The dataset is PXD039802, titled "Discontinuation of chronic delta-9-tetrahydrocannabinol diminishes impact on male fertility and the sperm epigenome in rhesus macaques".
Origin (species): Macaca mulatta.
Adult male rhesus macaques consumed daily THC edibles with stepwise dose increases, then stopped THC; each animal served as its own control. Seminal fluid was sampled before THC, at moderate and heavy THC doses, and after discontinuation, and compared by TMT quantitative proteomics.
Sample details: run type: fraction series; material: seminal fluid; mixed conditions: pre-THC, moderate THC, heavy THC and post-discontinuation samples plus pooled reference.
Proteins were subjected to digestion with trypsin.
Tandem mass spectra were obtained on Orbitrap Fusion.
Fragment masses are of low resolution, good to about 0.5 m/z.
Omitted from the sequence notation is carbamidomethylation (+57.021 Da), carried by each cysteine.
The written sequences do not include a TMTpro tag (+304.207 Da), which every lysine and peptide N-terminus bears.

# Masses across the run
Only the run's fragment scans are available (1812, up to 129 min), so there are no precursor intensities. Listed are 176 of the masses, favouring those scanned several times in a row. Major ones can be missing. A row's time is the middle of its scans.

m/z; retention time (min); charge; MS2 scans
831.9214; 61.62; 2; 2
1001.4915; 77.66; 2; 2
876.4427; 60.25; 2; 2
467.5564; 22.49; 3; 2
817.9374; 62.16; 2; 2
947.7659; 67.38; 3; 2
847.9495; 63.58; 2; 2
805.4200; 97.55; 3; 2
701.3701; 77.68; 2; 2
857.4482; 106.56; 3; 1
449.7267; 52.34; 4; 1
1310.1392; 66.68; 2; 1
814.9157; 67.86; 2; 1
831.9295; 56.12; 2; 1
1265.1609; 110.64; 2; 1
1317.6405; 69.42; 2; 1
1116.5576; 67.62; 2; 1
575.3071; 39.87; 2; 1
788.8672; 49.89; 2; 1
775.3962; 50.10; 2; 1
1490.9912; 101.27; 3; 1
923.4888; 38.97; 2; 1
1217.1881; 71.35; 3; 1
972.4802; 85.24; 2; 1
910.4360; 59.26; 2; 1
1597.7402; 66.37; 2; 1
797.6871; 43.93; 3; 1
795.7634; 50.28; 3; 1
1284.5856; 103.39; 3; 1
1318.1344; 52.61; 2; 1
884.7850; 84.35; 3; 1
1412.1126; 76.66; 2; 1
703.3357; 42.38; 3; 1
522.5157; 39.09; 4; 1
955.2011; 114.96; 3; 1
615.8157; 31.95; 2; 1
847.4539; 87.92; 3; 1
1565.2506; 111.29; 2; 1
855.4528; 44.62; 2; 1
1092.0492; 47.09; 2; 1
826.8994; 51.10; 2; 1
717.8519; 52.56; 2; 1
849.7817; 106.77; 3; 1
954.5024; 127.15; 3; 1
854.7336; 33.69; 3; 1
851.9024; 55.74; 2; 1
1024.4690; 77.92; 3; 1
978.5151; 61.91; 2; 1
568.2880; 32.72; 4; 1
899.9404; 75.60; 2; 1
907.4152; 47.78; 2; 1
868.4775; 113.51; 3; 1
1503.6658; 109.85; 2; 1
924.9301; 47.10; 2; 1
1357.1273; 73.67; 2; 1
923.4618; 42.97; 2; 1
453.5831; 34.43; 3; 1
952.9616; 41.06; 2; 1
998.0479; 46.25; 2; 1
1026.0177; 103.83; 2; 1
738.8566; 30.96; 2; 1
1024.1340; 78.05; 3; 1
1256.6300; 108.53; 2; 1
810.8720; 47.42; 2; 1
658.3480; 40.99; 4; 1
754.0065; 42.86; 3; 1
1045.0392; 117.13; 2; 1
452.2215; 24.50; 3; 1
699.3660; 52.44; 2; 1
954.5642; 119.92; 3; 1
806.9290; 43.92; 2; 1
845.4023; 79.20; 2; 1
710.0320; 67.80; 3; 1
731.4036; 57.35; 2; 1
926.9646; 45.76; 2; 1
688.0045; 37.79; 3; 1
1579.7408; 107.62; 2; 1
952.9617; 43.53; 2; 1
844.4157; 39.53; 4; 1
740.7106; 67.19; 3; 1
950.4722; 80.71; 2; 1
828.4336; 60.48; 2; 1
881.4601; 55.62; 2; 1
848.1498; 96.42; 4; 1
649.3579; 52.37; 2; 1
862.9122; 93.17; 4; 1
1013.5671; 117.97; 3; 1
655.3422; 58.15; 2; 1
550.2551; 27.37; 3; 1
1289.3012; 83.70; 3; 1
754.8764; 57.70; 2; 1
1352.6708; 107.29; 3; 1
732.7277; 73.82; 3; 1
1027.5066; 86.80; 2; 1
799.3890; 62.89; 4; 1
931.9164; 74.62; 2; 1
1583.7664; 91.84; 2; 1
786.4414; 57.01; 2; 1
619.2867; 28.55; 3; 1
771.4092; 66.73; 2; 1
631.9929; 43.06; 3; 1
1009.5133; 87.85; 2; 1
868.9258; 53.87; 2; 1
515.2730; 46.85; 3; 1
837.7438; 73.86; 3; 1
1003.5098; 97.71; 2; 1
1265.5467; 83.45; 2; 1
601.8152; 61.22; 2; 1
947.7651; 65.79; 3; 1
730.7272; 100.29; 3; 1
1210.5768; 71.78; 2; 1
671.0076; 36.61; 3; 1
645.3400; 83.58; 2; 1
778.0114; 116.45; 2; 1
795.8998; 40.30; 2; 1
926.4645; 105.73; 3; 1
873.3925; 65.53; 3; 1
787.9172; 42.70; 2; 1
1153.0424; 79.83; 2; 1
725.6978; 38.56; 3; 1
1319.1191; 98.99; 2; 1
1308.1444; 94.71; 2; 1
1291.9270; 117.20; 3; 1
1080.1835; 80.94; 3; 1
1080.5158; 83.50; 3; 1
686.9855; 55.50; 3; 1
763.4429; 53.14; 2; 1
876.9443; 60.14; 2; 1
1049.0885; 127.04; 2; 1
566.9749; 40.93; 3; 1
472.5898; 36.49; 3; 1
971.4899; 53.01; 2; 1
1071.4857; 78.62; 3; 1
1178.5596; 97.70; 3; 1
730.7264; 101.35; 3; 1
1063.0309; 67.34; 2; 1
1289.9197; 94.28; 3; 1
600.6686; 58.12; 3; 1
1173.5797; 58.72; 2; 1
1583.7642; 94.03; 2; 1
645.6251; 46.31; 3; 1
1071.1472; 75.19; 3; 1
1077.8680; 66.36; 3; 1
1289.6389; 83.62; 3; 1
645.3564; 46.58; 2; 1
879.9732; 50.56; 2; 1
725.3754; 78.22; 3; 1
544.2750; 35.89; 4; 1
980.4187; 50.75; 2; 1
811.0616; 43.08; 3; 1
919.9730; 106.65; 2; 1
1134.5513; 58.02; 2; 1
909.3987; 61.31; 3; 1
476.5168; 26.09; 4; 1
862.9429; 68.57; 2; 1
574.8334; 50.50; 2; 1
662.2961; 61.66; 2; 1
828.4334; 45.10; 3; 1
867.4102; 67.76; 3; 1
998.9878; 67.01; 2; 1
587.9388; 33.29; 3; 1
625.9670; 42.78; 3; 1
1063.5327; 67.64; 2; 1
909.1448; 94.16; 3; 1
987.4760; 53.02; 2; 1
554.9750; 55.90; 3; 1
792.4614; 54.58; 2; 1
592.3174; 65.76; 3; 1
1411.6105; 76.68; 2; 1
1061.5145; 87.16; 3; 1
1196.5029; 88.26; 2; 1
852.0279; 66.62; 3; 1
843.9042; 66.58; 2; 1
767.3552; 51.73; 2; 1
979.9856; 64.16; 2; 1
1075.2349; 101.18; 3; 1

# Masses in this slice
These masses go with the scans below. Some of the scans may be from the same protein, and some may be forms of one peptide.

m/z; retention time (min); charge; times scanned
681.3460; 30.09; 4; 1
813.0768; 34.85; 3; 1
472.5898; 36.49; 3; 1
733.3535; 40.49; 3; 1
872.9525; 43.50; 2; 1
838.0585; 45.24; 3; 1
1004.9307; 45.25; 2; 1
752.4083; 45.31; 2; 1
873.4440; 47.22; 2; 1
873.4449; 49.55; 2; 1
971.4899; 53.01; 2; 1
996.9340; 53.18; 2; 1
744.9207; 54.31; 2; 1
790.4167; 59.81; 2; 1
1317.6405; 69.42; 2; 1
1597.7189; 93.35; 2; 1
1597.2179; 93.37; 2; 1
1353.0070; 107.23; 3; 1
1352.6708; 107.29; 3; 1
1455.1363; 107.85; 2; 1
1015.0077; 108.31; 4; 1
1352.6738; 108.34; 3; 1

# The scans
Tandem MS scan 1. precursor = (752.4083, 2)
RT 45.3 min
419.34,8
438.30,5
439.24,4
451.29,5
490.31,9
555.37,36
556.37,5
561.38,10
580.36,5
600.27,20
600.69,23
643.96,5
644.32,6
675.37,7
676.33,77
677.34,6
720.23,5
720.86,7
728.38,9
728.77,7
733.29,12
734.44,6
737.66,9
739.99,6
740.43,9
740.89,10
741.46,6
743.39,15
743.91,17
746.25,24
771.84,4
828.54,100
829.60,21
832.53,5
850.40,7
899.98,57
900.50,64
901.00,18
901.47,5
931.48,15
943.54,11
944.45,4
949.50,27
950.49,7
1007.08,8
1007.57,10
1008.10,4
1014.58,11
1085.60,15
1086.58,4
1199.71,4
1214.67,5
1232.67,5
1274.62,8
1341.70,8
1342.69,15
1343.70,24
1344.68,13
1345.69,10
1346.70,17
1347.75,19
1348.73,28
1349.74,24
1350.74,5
Best hit: NAADSSVPSVPR
P(correct): 0.99
Protein: Kunitz-type protease inhibitor 2 (SPINT2, H9EX54)
Annotation: b1 = 419.34 | b2 = 490.31 | y5 = 555.37 | y5 isotope = 556.37 | b3 = 561.38 | b4 = 676.33 | b4 isotope = 677.34 | precursor-H2O 2+ = 743.39 | y8 = 828.54 | y8 isotope = 829.60 | b6-H2O = 832.53 | b6 = 850.40 | b7-H2O = 931.48 | y9 = 943.54 | y9 isotope = 944.45 | b7 = 949.50 | b7 isotope = 950.49 | y10 = 1014.58 | y11 = 1085.60 | y11 isotope = 1086.58 | b10-H2O = 1214.67 | b10 = 1232.67

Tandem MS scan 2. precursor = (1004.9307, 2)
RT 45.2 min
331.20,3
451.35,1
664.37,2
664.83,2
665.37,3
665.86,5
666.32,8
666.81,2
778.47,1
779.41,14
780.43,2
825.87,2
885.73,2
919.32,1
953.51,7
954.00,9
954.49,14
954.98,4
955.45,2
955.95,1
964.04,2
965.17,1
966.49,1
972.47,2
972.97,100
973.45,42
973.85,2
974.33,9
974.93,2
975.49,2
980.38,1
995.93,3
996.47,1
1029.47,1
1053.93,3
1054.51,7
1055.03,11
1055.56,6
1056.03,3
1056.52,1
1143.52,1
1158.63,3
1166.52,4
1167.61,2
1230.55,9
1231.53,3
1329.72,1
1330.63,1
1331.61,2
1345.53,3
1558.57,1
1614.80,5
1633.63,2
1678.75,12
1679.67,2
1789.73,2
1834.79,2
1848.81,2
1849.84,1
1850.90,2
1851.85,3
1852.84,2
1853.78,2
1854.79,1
Best hit: ACGADSYEM(ox)EEDGVR
P(correct): 0.90
Protein: Epidermal growth factor receptor (EGFR, P55245)
Annotation: y3 = 331.20 | b4 = 664.37 | b5 = 779.41 | b5 isotope = 780.43 | precursor-H2O 2+ = 995.93 | b7 = 1029.47 | b8 = 1158.63 | y10 = 1230.55 | y10 isotope = 1231.53 | y11 = 1345.53 | y14 = 1633.63 | b12 = 1678.75 | b12 isotope = 1679.67 | b14 = 1834.79

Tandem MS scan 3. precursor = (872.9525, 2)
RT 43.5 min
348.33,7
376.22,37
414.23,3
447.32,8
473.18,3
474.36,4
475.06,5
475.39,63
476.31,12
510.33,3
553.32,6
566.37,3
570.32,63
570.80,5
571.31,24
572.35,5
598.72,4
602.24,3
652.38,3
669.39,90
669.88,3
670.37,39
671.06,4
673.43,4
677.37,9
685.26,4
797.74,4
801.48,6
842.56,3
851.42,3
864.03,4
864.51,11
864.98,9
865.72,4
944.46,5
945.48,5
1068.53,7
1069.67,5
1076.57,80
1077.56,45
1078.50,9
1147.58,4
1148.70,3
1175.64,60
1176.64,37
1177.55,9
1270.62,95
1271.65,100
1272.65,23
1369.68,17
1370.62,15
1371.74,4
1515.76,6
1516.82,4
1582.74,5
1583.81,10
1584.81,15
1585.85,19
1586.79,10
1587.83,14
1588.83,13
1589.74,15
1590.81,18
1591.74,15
Best hit: AVPTQCDVPPNSR
P(correct): 0.99
Protein: Lysosomal alpha-glucosidase (GAA, F7AD90)
Annotation: a1 = 348.33 | y3 = 376.22 | a2 = 447.32 | y4 = 473.18 | b2 = 475.39 | b2 isotope = 476.31 | y5-NH3 = 553.32 | y5 = 570.32 | b3 = 572.35 | y6-NH3 = 652.38 | y6 = 669.39 | b4 = 673.43 | y12 2+ = 685.26 | b5 = 801.48 | precursor-H2O 2+ = 864.03 | b7 = 1076.57 | b7 isotope = 1077.56 | a8 = 1147.58 | b8 = 1175.64 | b8 isotope = 1176.64 | y11 = 1270.62 | y12 = 1369.68 | y12 isotope = 1370.62

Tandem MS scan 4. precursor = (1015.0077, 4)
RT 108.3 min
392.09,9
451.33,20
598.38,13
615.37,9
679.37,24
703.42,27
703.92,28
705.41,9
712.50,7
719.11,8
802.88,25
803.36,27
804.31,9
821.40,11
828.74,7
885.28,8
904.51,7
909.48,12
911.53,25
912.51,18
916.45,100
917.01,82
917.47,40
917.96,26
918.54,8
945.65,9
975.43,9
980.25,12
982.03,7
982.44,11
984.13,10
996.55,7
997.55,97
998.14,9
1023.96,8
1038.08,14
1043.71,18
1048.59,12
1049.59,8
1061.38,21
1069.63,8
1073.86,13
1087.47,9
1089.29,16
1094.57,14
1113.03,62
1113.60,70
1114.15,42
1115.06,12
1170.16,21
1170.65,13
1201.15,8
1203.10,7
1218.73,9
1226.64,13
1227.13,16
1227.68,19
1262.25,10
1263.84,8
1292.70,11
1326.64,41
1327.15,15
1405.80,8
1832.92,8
Best hit: SAGTAELDDQIQANLPDEQVLSEEEIDENFK at M+1
P(correct): 0.35
Competing matches: SAGTAELDDQIQAN(deam)LPDEQVLSEEEIDENFK [0.30]; SAGTAELDDQIQ(deam)ANLPDEQVLSEEEIDENFK [0.20]
Protein: Calpain-1 catalytic subunit (EGK_06019, G7NCF4)
Annotation, assuming the first: b1 = 392.09 | y1 = 451.33 | y2 = 598.38 | b11 2+ = 703.42 | y3 = 712.50 | b6 = 821.40 | y11 2+ = 828.74 | b15 2+ = 916.45 | y6 = 1069.63 | b18 2+ = 1087.47 | y16 2+ = 1113.03 | y18 2+ = 1226.64 | y19 2+ = 1262.25 | b10 = 1292.70 | y20 2+ = 1326.64 | b11 = 1405.80 | y30 2+ = 1832.92

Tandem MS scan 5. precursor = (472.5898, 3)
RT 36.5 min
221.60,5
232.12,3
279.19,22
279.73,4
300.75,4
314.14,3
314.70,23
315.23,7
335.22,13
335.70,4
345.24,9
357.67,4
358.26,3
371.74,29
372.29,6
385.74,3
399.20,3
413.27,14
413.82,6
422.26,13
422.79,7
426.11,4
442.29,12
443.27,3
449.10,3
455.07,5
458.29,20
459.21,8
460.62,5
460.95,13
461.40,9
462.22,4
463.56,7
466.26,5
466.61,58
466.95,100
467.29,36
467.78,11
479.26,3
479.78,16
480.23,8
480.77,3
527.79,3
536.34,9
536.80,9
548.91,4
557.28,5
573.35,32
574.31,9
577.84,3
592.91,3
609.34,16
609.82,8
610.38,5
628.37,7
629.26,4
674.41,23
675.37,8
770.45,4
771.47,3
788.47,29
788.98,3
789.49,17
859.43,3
Best hit: HDANTDLIGR
P(correct): 0.99
Protein: Monocarboxylate transporter 1 (SLC16A1, G7MII6)
Annotation: y2 = 232.12 | b2 2+ = 279.19 | b3 2+ = 314.70 | y3 = 345.24 | b4 2+ = 371.74 | b5-H2O 2+ = 413.27 | b5 2+ = 422.26 | b1 = 442.29 | b1 isotope = 443.27 | y4 = 458.29 | y4 isotope = 459.21 | precursor-H2O 3+ = 466.95 | b6 2+ = 479.78 | b7 2+ = 536.34 | b2 = 557.28 | y5 = 573.35 | y5 isotope = 574.31 | b8 2+ = 592.91 | b3 = 628.37 | b3 isotope = 629.26 | y6 = 674.41 | y6 isotope = 675.37 | y7-H2O = 770.45 | y7 = 788.47 | y8 = 859.43

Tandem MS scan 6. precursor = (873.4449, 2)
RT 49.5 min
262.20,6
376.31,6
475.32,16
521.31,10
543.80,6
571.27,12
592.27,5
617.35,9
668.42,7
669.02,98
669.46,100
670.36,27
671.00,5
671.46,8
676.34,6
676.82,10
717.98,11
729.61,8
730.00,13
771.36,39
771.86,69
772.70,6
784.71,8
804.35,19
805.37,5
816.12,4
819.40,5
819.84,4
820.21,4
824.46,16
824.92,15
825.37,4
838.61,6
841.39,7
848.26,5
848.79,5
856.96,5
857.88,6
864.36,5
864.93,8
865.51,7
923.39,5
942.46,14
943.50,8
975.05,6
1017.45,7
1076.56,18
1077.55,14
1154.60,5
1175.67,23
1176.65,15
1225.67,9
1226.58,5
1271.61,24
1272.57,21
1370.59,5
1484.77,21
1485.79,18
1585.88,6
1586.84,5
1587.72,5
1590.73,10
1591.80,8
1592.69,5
Against scan 3, the neutral mass is about 0.98 Da heavier. Shared peaks include that scan's b2, b7 and b8.
Best hit: AVPTQCDVPPN(deam)SR
P(correct): 0.99
Protein: Lysosomal alpha-glucosidase (GAA, F7AD90)
Annotation: y2 = 262.20 | b1 = 376.31 | b2 = 475.32 | y5 = 571.27 | y6 = 670.36 | y12-H2O 2+ = 676.82 | precursor-H2O 2+ = 864.36 | b7 = 1076.56 | b7 isotope = 1077.55 | b8 = 1175.67 | b8 isotope = 1176.65 | y11 = 1271.61 | y11 isotope = 1272.57 | y12 = 1370.59 | b11 = 1484.77 | b11 isotope = 1485.79

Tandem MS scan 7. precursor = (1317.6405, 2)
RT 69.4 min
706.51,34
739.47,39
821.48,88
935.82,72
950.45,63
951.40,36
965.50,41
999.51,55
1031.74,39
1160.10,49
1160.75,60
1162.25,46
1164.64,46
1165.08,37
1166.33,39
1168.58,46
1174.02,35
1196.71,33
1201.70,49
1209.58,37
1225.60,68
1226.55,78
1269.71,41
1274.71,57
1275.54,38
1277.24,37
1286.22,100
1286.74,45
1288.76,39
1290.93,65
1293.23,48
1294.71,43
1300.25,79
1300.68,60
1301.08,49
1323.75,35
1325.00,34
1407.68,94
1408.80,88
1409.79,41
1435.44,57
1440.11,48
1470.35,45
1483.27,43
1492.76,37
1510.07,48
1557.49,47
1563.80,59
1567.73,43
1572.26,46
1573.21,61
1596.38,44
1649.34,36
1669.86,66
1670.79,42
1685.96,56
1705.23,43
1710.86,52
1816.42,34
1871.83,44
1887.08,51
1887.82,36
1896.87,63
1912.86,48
Best hit: no reliable match

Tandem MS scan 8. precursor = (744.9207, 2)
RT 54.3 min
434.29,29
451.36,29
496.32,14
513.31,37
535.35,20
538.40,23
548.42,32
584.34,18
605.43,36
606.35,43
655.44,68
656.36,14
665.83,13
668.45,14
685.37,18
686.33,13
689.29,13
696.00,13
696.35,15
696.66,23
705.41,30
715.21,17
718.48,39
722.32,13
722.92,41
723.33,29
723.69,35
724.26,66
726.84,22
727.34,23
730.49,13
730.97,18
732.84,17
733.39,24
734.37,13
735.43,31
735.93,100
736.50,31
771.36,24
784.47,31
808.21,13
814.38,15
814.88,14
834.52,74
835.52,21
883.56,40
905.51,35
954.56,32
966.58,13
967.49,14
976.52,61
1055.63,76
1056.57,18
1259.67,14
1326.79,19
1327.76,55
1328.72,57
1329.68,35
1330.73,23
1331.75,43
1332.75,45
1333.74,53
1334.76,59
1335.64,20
Best hit: ETAVEAAPALGR
P(correct): 0.99
Protein: Semaphorin-3B (SEMA3B, F7GI41)
Annotation: b1 = 434.29 | y5-NH3 = 496.32 | y5 = 513.31 | b2 = 535.35 | y6 = 584.34 | b3 = 606.35 | y7 = 655.44 | y7 isotope = 656.36 | b4 = 705.41 | precursor-H2O 2+ = 735.93 | y8 = 784.47 | b5 = 834.52 | b5 isotope = 835.52 | y9 = 883.56 | b6 = 905.51 | y10 = 954.56 | b7 = 976.52 | y11 = 1055.63 | y11 isotope = 1056.57

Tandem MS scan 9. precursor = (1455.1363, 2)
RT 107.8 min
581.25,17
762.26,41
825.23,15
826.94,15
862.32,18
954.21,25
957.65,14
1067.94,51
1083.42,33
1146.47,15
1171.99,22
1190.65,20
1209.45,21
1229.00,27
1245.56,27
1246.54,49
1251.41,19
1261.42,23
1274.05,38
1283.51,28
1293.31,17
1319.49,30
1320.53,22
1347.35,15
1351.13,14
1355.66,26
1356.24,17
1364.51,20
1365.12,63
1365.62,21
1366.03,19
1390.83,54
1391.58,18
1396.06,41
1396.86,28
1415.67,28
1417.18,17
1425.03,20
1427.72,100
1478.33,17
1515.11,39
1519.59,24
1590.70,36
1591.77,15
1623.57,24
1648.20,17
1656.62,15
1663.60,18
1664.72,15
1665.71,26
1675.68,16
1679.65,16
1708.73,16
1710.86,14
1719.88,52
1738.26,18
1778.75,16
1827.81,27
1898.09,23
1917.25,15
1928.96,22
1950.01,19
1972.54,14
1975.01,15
Best hit: EVYEEEYGSSLEDDVVGDTSGYY
P(correct): 0.90
Protein: Annexin (ANXA5, A0A1D5Q264)
Annotation: y7 = 762.26 | b6 = 1083.42 | b7 = 1246.54 | y12 = 1319.49 | y12 isotope = 1320.53 | y14 = 1519.59 | b11 = 1590.70 | b11 isotope = 1591.77 | y16 = 1663.60 | y16 isotope = 1664.72 | b12 = 1719.88

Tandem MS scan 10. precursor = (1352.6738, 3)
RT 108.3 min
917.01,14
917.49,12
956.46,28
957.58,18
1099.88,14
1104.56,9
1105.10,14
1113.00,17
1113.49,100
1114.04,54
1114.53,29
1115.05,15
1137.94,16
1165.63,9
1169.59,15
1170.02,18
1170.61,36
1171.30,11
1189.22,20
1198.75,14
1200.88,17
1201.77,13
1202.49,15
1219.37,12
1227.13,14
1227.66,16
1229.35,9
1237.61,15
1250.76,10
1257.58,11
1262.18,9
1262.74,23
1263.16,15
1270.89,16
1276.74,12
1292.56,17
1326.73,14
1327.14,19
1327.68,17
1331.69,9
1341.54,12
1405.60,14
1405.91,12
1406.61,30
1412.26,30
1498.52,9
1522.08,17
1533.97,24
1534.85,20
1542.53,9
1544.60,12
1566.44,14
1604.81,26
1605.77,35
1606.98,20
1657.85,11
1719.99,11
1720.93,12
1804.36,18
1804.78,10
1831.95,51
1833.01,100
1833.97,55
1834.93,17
Best hit: SAGTAELDDQIQANLPDEQVLSEEEIDENFK
P(correct): 0.90
Protein: Calpain-1 catalytic subunit (EGK_06019, G7NCF4)
Annotation: y5 = 956.46 | y5 isotope = 957.58 | y16 2+ = 1113.49 | y17 2+ = 1169.59 | y7 = 1198.75 | b20 2+ = 1200.88 | y19 2+ = 1262.18 | b10 = 1292.56 | y8 = 1327.68 | b11 = 1405.60 | b12 = 1533.97 | b12 isotope = 1534.85 | b13 = 1604.81 | b15 = 1831.95 | y30 2+ = 1833.01

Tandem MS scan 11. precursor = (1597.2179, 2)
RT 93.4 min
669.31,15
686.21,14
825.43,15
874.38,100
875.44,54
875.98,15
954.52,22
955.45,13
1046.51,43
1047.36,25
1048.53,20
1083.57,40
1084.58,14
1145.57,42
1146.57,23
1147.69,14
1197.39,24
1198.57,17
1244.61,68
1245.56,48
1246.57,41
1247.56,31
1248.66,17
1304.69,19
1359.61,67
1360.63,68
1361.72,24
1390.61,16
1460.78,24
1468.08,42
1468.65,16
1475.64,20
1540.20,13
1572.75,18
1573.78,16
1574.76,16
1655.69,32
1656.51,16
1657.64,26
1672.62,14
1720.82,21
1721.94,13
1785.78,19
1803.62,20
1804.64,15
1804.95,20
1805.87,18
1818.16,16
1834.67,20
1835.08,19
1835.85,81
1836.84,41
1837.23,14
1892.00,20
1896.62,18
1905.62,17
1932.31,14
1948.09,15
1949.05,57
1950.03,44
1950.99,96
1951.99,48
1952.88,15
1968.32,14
Best hit: EVYEEEYGSSLEDDVVGDTSGYYQR
P(correct): 0.90
Protein: Annexin (ANXA5, A0A1D5Q264)
Annotation: y5-NH3 = 669.31 | y5 = 686.21 | b4 = 825.43 | y7 = 874.38 | y7 isotope = 875.44 | b5 = 954.52 | b5 isotope = 955.45 | y9 = 1046.51 | y9 isotope = 1047.36 | b6 = 1083.57 | b6 isotope = 1084.58 | y10 = 1145.57 | y10 isotope = 1146.57 | y11 = 1244.61 | y11 isotope = 1245.56 | y12 = 1359.61 | y12 isotope = 1360.63 | b9 = 1390.61 | b11-H2O = 1572.75 | b11-H2O isotope = 1573.78 | y16-H2O = 1785.78

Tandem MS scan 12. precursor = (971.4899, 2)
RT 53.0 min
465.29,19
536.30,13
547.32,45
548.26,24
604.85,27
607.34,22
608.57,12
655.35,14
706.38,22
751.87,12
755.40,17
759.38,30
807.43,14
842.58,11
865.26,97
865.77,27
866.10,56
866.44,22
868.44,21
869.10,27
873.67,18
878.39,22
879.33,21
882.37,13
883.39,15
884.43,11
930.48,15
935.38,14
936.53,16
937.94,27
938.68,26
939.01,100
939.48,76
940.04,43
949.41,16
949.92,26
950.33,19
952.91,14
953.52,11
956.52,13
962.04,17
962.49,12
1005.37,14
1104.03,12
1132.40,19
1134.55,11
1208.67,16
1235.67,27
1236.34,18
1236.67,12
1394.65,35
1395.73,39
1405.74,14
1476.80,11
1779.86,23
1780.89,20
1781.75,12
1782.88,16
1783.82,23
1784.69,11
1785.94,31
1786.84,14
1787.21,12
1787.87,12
Best hit: CAAVTENATGDLATSR at M+1
P(correct): 0.90
Protein: Kunitz-type protease inhibitor 2 (SPINT2, H9EX54)
Annotation: b1 = 465.29 | b2 = 536.30 | y5 = 547.32 | b3 = 607.34 | b4 = 706.38 | b5 = 807.43 | b6 = 936.53 | precursor-H2O 2+ = 962.04 | y10 = 1005.37 | y11 = 1134.55 | y12 = 1235.67 | b11 = 1394.65 | b11 isotope = 1395.73 | y14 = 1405.74 | y15 = 1476.80

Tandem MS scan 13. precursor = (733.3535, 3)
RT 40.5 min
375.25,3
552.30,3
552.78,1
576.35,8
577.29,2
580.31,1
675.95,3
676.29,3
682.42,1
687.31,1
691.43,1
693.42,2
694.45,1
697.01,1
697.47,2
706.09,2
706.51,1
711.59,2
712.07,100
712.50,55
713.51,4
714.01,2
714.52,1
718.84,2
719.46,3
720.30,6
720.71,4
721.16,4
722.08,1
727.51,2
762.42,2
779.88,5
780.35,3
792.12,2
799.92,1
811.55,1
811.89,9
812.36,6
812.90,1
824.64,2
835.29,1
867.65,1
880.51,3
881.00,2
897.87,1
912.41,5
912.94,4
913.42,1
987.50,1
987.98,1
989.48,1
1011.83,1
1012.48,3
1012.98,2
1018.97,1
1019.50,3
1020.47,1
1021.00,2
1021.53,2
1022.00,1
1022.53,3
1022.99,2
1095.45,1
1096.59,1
Best hit: VGN(deam)GEQGRPYPM(ox)TDAER
P(correct): 0.65
Protein: Polypeptide N-acetylgalactosaminyltransferase (GALNT10, F7BKN0), if the peptide is right
Annotation: y3 = 375.25 | b8 2+ = 552.30 | b3 = 576.35 | b3 isotope = 577.29 | y6-H2O = 720.30 | b5 = 762.42 | y14 2+ = 811.89 | b14 2+ = 912.41 | b16 2+ = 1012.48

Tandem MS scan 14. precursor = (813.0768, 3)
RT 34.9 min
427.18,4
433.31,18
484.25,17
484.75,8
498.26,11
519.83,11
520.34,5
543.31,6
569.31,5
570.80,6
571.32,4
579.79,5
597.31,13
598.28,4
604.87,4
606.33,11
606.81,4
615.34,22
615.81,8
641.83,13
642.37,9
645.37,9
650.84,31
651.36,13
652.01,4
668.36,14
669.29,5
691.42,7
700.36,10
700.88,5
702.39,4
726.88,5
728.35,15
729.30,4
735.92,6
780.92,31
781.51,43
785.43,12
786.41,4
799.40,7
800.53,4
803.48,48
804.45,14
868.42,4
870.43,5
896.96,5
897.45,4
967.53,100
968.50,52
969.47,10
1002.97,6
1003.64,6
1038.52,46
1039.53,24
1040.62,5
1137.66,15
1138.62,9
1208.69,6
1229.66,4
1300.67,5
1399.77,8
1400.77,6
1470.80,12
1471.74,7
Best hit: QPDGTPGGSGAAVAPAAGQGSHSR
P(correct): 0.99
Protein: Polypeptide N-acetylgalactosaminyltransferase (GALNT10, F7BKN0)
Annotation: b1 = 433.31 | y10 2+ = 484.25 | y11 2+ = 519.83 | y5 = 543.31 | y12 2+ = 569.31 | y13 2+ = 604.87 | b11 2+ = 615.34 | b12-H2O 2+ = 641.83 | b3 = 645.37 | b12 2+ = 650.84 | b13-H2O 2+ = 691.42 | b13 2+ = 700.36 | b4 = 702.39 | b14-H2O 2+ = 726.88 | y7 = 728.35 | y7 isotope = 729.30 | b14 2+ = 735.92 | b5-H2O = 785.43 | y8 = 799.40 | y8 isotope = 800.53 | b5 = 803.48 | b5 isotope = 804.45 | y20 2+ = 868.42 | y9 = 870.43 | y21 2+ = 896.96 | y10 = 967.53 | y10 isotope = 968.50 | y23 2+ = 1002.97 | y11 = 1038.52 | y11 isotope = 1039.53 | y12 = 1137.66 | y12 isotope = 1138.62 | y13 = 1208.69 | b11 = 1229.66 | b12 = 1300.67 | b13 = 1399.77 | b13 isotope = 1400.77 | b14 = 1470.80 | b14 isotope = 1471.74

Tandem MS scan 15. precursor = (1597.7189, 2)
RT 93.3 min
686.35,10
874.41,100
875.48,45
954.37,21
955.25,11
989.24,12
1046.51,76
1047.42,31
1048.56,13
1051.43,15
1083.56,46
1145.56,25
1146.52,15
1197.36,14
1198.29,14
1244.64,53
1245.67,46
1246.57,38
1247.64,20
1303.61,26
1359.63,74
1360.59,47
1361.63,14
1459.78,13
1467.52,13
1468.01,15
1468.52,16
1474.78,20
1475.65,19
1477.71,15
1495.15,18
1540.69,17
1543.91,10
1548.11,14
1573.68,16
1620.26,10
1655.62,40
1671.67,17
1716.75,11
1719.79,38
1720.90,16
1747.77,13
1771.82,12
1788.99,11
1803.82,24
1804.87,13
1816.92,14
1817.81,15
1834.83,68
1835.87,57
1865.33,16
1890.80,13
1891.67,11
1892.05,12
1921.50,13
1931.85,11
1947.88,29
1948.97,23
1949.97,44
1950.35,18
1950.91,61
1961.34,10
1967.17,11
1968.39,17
Best hit: EVYEEEYGSSLEDDVVGDTSGYYQR at M+1
P(correct): 0.99
Protein: Annexin (ANXA5, A0A1D5Q264)
Annotation: y5 = 686.35 | y7 = 874.41 | y7 isotope = 875.48 | b5 = 954.37 | b5 isotope = 955.25 | y9 = 1046.51 | y9 isotope = 1047.42 | b6 = 1083.56 | y10 = 1145.56 | y10 isotope = 1146.52 | y11 = 1244.64 | y11 isotope = 1245.67 | b8 = 1303.61 | y12 = 1359.63 | y12 isotope = 1360.59 | b10-H2O = 1459.78 | y13 = 1474.78 | y13 isotope = 1475.65 | b10 = 1477.71 | y15 = 1716.75 | b12 = 1719.79 | b12 isotope = 1720.90 | y16 = 1803.82 | y16 isotope = 1804.87 | b13 = 1834.83 | b13 isotope = 1835.87 | y17 = 1890.80 | y17 isotope = 1891.67 | b14-H2O = 1931.85 | y18 = 1947.88 | y18 isotope = 1948.97 | b14 = 1949.97

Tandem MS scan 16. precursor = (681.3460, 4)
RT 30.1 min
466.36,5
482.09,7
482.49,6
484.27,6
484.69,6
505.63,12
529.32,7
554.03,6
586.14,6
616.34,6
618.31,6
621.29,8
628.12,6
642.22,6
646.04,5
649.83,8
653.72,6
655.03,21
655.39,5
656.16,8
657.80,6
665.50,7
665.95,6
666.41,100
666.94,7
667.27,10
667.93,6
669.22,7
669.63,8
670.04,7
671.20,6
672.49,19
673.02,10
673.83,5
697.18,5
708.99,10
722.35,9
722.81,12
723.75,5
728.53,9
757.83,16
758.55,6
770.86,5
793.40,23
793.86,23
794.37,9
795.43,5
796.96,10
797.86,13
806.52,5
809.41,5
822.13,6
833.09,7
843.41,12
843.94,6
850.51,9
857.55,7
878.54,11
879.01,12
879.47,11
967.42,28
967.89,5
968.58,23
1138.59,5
Against scan 14, the neutral mass is about 285.15 Da heavier. Recurring here: scan 14's y7 and y10. Shifted by that mass, divided by the ion's charge: scan 14's b11 2+ to 757.83 (b13 2+ here), b12 2+ to 793.86 (b14 2+ here), b13 2+ to 843.41 (b15 2+ here), b14 2+ to 878.54 (b16 2+ here).
Best hit: ERQPDGTPGGSGAAVAPAAGQGSHSR
P(correct): 0.90
Protein: Polypeptide N-acetylgalactosaminyltransferase (GALNT10, F7BKN0)
Annotation: b12 2+ = 722.81 | y7 = 728.53 | b13 2+ = 757.83 | b14 2+ = 793.86 | b15 2+ = 843.41 | b16 2+ = 878.54 | y10 = 967.42

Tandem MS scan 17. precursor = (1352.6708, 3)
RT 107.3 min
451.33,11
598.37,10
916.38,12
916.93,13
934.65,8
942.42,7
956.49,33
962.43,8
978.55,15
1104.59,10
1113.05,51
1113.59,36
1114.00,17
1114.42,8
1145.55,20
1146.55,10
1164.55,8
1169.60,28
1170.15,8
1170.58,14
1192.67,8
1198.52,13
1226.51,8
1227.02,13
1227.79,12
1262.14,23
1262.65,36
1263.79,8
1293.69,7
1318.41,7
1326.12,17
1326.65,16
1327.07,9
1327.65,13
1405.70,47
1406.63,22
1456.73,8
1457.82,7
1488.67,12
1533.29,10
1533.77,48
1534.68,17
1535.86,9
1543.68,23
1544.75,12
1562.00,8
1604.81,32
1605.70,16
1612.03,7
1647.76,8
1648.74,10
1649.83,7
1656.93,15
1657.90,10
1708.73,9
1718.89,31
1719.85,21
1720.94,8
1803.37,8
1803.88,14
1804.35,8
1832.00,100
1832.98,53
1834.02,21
Same precursor as scan 10. Shared peaks include that scan's b13, b15, y5, y7, y8, y16 2+, y17 2+ and y19 2+.
Best hit: SAGTAELDDQIQANLPDEQVLSEEEIDENFK
P(correct): 0.99
Protein: Calpain-1 catalytic subunit (EGK_06019, G7NCF4)
Annotation: y1 = 451.33 | y2 = 598.37 | b15 2+ = 916.93 | b7 = 934.65 | y13 2+ = 942.42 | y5 = 956.49 | y16 2+ = 1113.05 | b9 = 1164.55 | y17 2+ = 1169.60 | y7 = 1198.52 | y18 2+ = 1227.02 | y19 2+ = 1262.14 | y20 2+ = 1326.12 | y8 = 1327.65 | b11 = 1405.70 | b11 isotope = 1406.63 | y9 = 1456.73 | y9 isotope = 1457.82 | b12 = 1533.77 | b12 isotope = 1534.68 | y10 = 1543.68 | y10 isotope = 1544.75 | y24 2+ = 1562.00 | b13 = 1604.81 | b13 isotope = 1605.70 | y11 = 1656.93 | y11 isotope = 1657.90 | b14 = 1718.89 | b14 isotope = 1719.85 | b30 2+ = 1803.37 | b15 = 1832.00

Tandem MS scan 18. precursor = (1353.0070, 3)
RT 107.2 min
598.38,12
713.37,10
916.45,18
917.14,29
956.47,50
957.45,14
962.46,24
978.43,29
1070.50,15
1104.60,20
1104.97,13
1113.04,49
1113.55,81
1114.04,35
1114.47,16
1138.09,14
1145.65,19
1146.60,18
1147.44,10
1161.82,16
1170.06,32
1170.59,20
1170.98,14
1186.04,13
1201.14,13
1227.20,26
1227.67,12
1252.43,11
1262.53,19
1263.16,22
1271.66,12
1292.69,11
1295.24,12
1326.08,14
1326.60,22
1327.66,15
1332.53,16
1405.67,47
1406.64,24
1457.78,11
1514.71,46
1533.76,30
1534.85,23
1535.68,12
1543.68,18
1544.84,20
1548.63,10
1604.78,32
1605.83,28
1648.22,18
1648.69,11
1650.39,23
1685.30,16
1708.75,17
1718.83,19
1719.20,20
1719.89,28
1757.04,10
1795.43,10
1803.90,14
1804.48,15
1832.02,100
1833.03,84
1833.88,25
Compared with scan 10, the neutral mass is about 1.00 Da heavier. Shared peaks include scan 10's b10, b11, b12, b13, b15, y16 2+, y17 2+ and y19 2+.
Best hit: SAGTAELDDQIQANLPDEQVLSEEEIDEN(deam)FK
P(correct): 0.85
Protein: Calpain-1 catalytic subunit (EGK_06019, G7NCF4)
Annotation: y2 = 598.38 | y3 = 713.37 | b7-H2O or b15 2+ = 916.45 | y5 = 957.45 | y6 = 1070.50 | y16-H2O 2+ = 1104.60 | y16 2+ = 1113.55 | y17 2+ = 1170.06 | y18 2+ = 1227.20 | y19 2+ = 1262.53 | b10 = 1292.69 | y20 2+ = 1326.60 | b11 = 1405.67 | b11 isotope = 1406.64 | y9 = 1457.78 | b12 = 1533.76 | b12 isotope = 1534.85 | y10 = 1544.84 | b13 = 1604.78 | b13 isotope = 1605.83 | y27 2+ = 1719.20 | b30 2+ = 1803.90 | b15 = 1832.02 | b15 isotope = 1833.03

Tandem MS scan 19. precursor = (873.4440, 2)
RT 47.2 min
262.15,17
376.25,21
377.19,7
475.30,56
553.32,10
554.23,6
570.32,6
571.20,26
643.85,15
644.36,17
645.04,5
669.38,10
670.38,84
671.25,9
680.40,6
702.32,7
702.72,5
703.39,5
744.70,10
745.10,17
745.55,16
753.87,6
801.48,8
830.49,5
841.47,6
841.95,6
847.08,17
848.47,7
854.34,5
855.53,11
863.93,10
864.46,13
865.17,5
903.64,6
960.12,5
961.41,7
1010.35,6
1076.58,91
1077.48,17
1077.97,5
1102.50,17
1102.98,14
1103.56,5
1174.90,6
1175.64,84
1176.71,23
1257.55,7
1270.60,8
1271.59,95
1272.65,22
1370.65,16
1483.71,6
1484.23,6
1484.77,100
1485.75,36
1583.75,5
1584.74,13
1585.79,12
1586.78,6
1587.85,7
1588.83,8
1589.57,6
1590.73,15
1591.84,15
The same precursor as scan 6, but 2 min earlier. The peaks in common include scan 6's b7, b8, b11, y2, y5, y6, y11 and y12.
Best hit: AVPTQCDVPPN(deam)SR
P(correct): 0.99
Protein: Lysosomal alpha-glucosidase (GAA, F7AD90)
Annotation: y2 = 262.15 | b1 = 376.25 | y3 = 377.19 | b2 = 475.30 | y5-H2O = 553.32 | y5 = 571.20 | y6 = 670.38 | y6 isotope = 671.25 | b5 = 801.48 | precursor-H2O 2+ = 864.46 | b6 = 961.41 | b7 = 1076.58 | b7 isotope = 1077.48 | b8 = 1175.64 | b8 isotope = 1176.71 | y11 = 1271.59 | y12 = 1370.65 | b11 = 1484.77 | b11 isotope = 1485.75

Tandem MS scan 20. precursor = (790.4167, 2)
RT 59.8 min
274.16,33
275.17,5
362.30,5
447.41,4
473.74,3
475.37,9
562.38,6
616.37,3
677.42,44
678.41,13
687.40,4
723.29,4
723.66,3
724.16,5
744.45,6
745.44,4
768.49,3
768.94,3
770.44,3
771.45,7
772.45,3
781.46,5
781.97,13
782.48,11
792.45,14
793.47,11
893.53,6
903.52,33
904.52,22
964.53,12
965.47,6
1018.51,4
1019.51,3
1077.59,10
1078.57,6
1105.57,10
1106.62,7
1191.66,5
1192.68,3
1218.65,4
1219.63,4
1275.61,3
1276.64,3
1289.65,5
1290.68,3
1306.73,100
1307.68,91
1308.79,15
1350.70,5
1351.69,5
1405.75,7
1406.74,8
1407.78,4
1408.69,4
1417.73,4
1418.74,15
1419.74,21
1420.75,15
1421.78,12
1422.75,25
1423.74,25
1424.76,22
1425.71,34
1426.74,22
Best hit: GLSDDTALNDVR
P(correct): 0.99
Protein: Vitelline membrane outer layer protein 1 homolog (VMO1, F7HR94)
Annotation: y2 = 274.16 | b1 = 362.30 | a2 = 447.41 | b2 = 475.37 | b3 = 562.38 | y5 = 616.37 | b4 = 677.42 | b4 isotope = 678.41 | y6 = 687.40 | y7-H2O = 770.44 | y7-NH3 = 771.45 | y7-NH3 isotope = 772.45 | precursor-H2O 2+ = 781.46 | b5 = 792.45 | b6 = 893.53 | y8 = 903.52 | y8 isotope = 904.52 | b7 = 964.53 | b7 isotope = 965.47 | y9 = 1018.51 | y9 isotope = 1019.51 | b8 = 1077.59 | b8 isotope = 1078.57 | y10 = 1105.57 | y10 isotope = 1106.62 | b9 = 1191.66 | b9 isotope = 1192.68 | y11 = 1218.65 | y11 isotope = 1219.63 | b10-NH3 = 1289.65 | b10-NH3 isotope = 1290.68 | b10 = 1306.73 | b10 isotope = 1307.68 | b11 = 1405.75

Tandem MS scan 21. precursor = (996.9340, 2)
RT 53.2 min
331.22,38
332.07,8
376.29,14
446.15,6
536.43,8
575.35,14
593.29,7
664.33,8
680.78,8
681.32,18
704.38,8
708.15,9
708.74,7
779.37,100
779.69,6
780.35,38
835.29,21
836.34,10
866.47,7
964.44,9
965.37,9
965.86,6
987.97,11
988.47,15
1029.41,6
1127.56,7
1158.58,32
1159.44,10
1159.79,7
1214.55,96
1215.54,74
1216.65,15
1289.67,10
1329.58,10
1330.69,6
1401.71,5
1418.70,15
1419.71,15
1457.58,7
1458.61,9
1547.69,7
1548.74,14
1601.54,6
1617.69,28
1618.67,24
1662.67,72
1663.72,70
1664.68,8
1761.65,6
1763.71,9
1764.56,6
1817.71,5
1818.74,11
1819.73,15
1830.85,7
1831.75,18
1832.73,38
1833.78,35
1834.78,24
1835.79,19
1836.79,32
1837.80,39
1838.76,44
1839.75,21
Compared with scan 2, the neutral mass is about 15.99 Da lighter. The peaks in common include scan 2's b4, b5, b7, b8 and y3. Moved by the same mass: scan 2's b12 to 1662.67, b14 to 1818.74, y10 to 1214.55, y11 to 1329.58, y14 to 1617.69.
Best hit: ACGADSYEMEEDGVR
P(correct): 0.99
Protein: Epidermal growth factor receptor (EGFR, P55245)
Annotation: y3 = 331.22 | b1 = 376.29 | y4 = 446.15 | b2 = 536.43 | y5 or b3-H2O = 575.35 | b3 = 593.29 | b4 = 664.33 | y6 = 704.38 | b5 = 779.37 | y7 = 835.29 | y7 isotope = 836.34 | b6 = 866.47 | y8 = 964.44 | precursor-H2O 2+ = 987.97 | b7 = 1029.41 | y9 = 1127.56 | b8 = 1158.58 | b8 isotope = 1159.44 | y10 = 1214.55 | y10 isotope = 1215.54 | b9 = 1289.67 | y11 = 1329.58 | y11 isotope = 1330.69 | b10 = 1418.70 | b10 isotope = 1419.71 | y13 = 1457.58 | b11 = 1547.69 | y14 = 1617.69 | y14 isotope = 1618.67 | b12 = 1662.67 | b12 isotope = 1663.72 | b14 = 1818.74 | b14 isotope = 1819.73

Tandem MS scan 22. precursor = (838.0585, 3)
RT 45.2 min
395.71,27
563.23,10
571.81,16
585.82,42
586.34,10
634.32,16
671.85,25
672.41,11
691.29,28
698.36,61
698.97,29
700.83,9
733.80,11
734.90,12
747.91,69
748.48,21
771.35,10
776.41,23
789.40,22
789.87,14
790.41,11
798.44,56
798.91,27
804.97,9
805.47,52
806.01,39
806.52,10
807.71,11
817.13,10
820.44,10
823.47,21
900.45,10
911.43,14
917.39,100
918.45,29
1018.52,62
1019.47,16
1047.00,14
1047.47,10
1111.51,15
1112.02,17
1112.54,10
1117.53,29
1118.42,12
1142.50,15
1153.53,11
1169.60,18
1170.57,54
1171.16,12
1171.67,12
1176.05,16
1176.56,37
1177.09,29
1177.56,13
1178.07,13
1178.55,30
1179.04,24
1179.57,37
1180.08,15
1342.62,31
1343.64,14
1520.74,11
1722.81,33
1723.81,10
Best hit: DRVDCGYPQVTPEQCNNR
P(correct): 0.99
Protein: Trefoil factor 3 (TFF3, A0A5F7ZCP7)
Annotation: b4 2+ = 395.71 | y4 = 563.23 | b7 2+ = 585.82 | b8 2+ = 634.32 | y11 2+ = 671.85 | y5 = 691.29 | b9 2+ = 698.36 | b10 2+ = 747.91 | b11-H2O 2+ = 789.40 | b11 2+ = 798.44 | y6 = 820.44 | y7-NH3 = 900.45 | b13 2+ = 911.43 | y7 = 917.39 | y7 isotope = 918.45 | y8 = 1018.52 | y8 isotope = 1019.47 | y9 = 1117.53 | y9 isotope = 1118.42 | b7-NH3 = 1153.53 | b17 2+ = 1169.60 | b7 = 1170.57 | y11 = 1342.62 | y11 isotope = 1343.64 | y14 = 1722.81 | y14 isotope = 1723.81

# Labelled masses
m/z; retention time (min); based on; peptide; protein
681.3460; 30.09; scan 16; ERQPDGTPGGSGAAVAPAAGQGSHSR; GALNT10
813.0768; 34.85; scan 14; QPDGTPGGSGAAVAPAAGQGSHSR; GALNT10
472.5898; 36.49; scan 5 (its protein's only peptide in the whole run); HDANTDLIGR; SLC16A1 (rests on one peptide)
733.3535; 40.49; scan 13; VGN(deam)GEQGRPYPM(ox)TDAER (uncertain); GALNT10, if the peptide is right
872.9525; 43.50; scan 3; AVPTQCDVPPNSR; GAA
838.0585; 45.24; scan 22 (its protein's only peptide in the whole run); DRVDCGYPQVTPEQCNNR; TFF3 (rests on one peptide)
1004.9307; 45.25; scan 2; ACGADSYEM(ox)EEDGVR; EGFR
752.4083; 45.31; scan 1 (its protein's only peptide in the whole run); NAADSSVPSVPR; SPINT2 (rests on one peptide)
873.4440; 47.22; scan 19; AVPTQCDVPPN(deam)SR; GAA
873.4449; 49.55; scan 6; AVPTQCDVPPN(deam)SR; GAA
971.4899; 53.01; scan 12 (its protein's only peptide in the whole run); CAAVTENATGDLATSR at M+1; SPINT2 (rests on one peptide)
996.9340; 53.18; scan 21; ACGADSYEMEEDGVR; EGFR
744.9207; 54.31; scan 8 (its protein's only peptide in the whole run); ETAVEAAPALGR; SEMA3B (rests on one peptide)
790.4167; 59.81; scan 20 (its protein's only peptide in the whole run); GLSDDTALNDVR; VMO1 (rests on one peptide)
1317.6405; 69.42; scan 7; not assigned; -
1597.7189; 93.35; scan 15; EVYEEEYGSSLEDDVVGDTSGYYQR at M+1; ANXA5
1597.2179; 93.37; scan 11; EVYEEEYGSSLEDDVVGDTSGYYQR; ANXA5
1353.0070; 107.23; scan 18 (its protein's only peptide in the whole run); SAGTAELDDQIQANLPDEQVLSEEEIDEN(deam)FK; Calpain-1 catalytic subunit (G7NCF4) (rests on one peptide)
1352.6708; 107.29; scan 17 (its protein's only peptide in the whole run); SAGTAELDDQIQANLPDEQVLSEEEIDENFK; Calpain-1 catalytic subunit (G7NCF4) (rests on one peptide)
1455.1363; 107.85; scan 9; EVYEEEYGSSLEDDVVGDTSGYY; ANXA5
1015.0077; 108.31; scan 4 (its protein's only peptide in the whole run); SAGTAELDDQIQANLPDEQVLSEEEIDENFK at M+1 (modification uncertain); Calpain-1 catalytic subunit (G7NCF4) (rests on one peptide)
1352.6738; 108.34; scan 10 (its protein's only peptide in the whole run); SAGTAELDDQIQANLPDEQVLSEEEIDENFK; Calpain-1 catalytic subunit (G7NCF4) (rests on one peptide)

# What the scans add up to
- Scans 1 and 12: 2 peptides of Kunitz-type protease inhibitor 2 (SPINT2, H9EX54). These scans cover residues 88-115 of its 252 residues.
- Scans 9, 11 and 15: 2 peptides of Annexin (ANXA5, A0A1D5Q264). These scans cover residues 127-151 of its 358 residues.
- Scans 14 and 16: 2 peptides of Polypeptide N-acetylgalactosaminyltransferase (GALNT10, F7BKN0). These scans cover residues 33-58 of its 603 residues. Scan 13 may belong here too.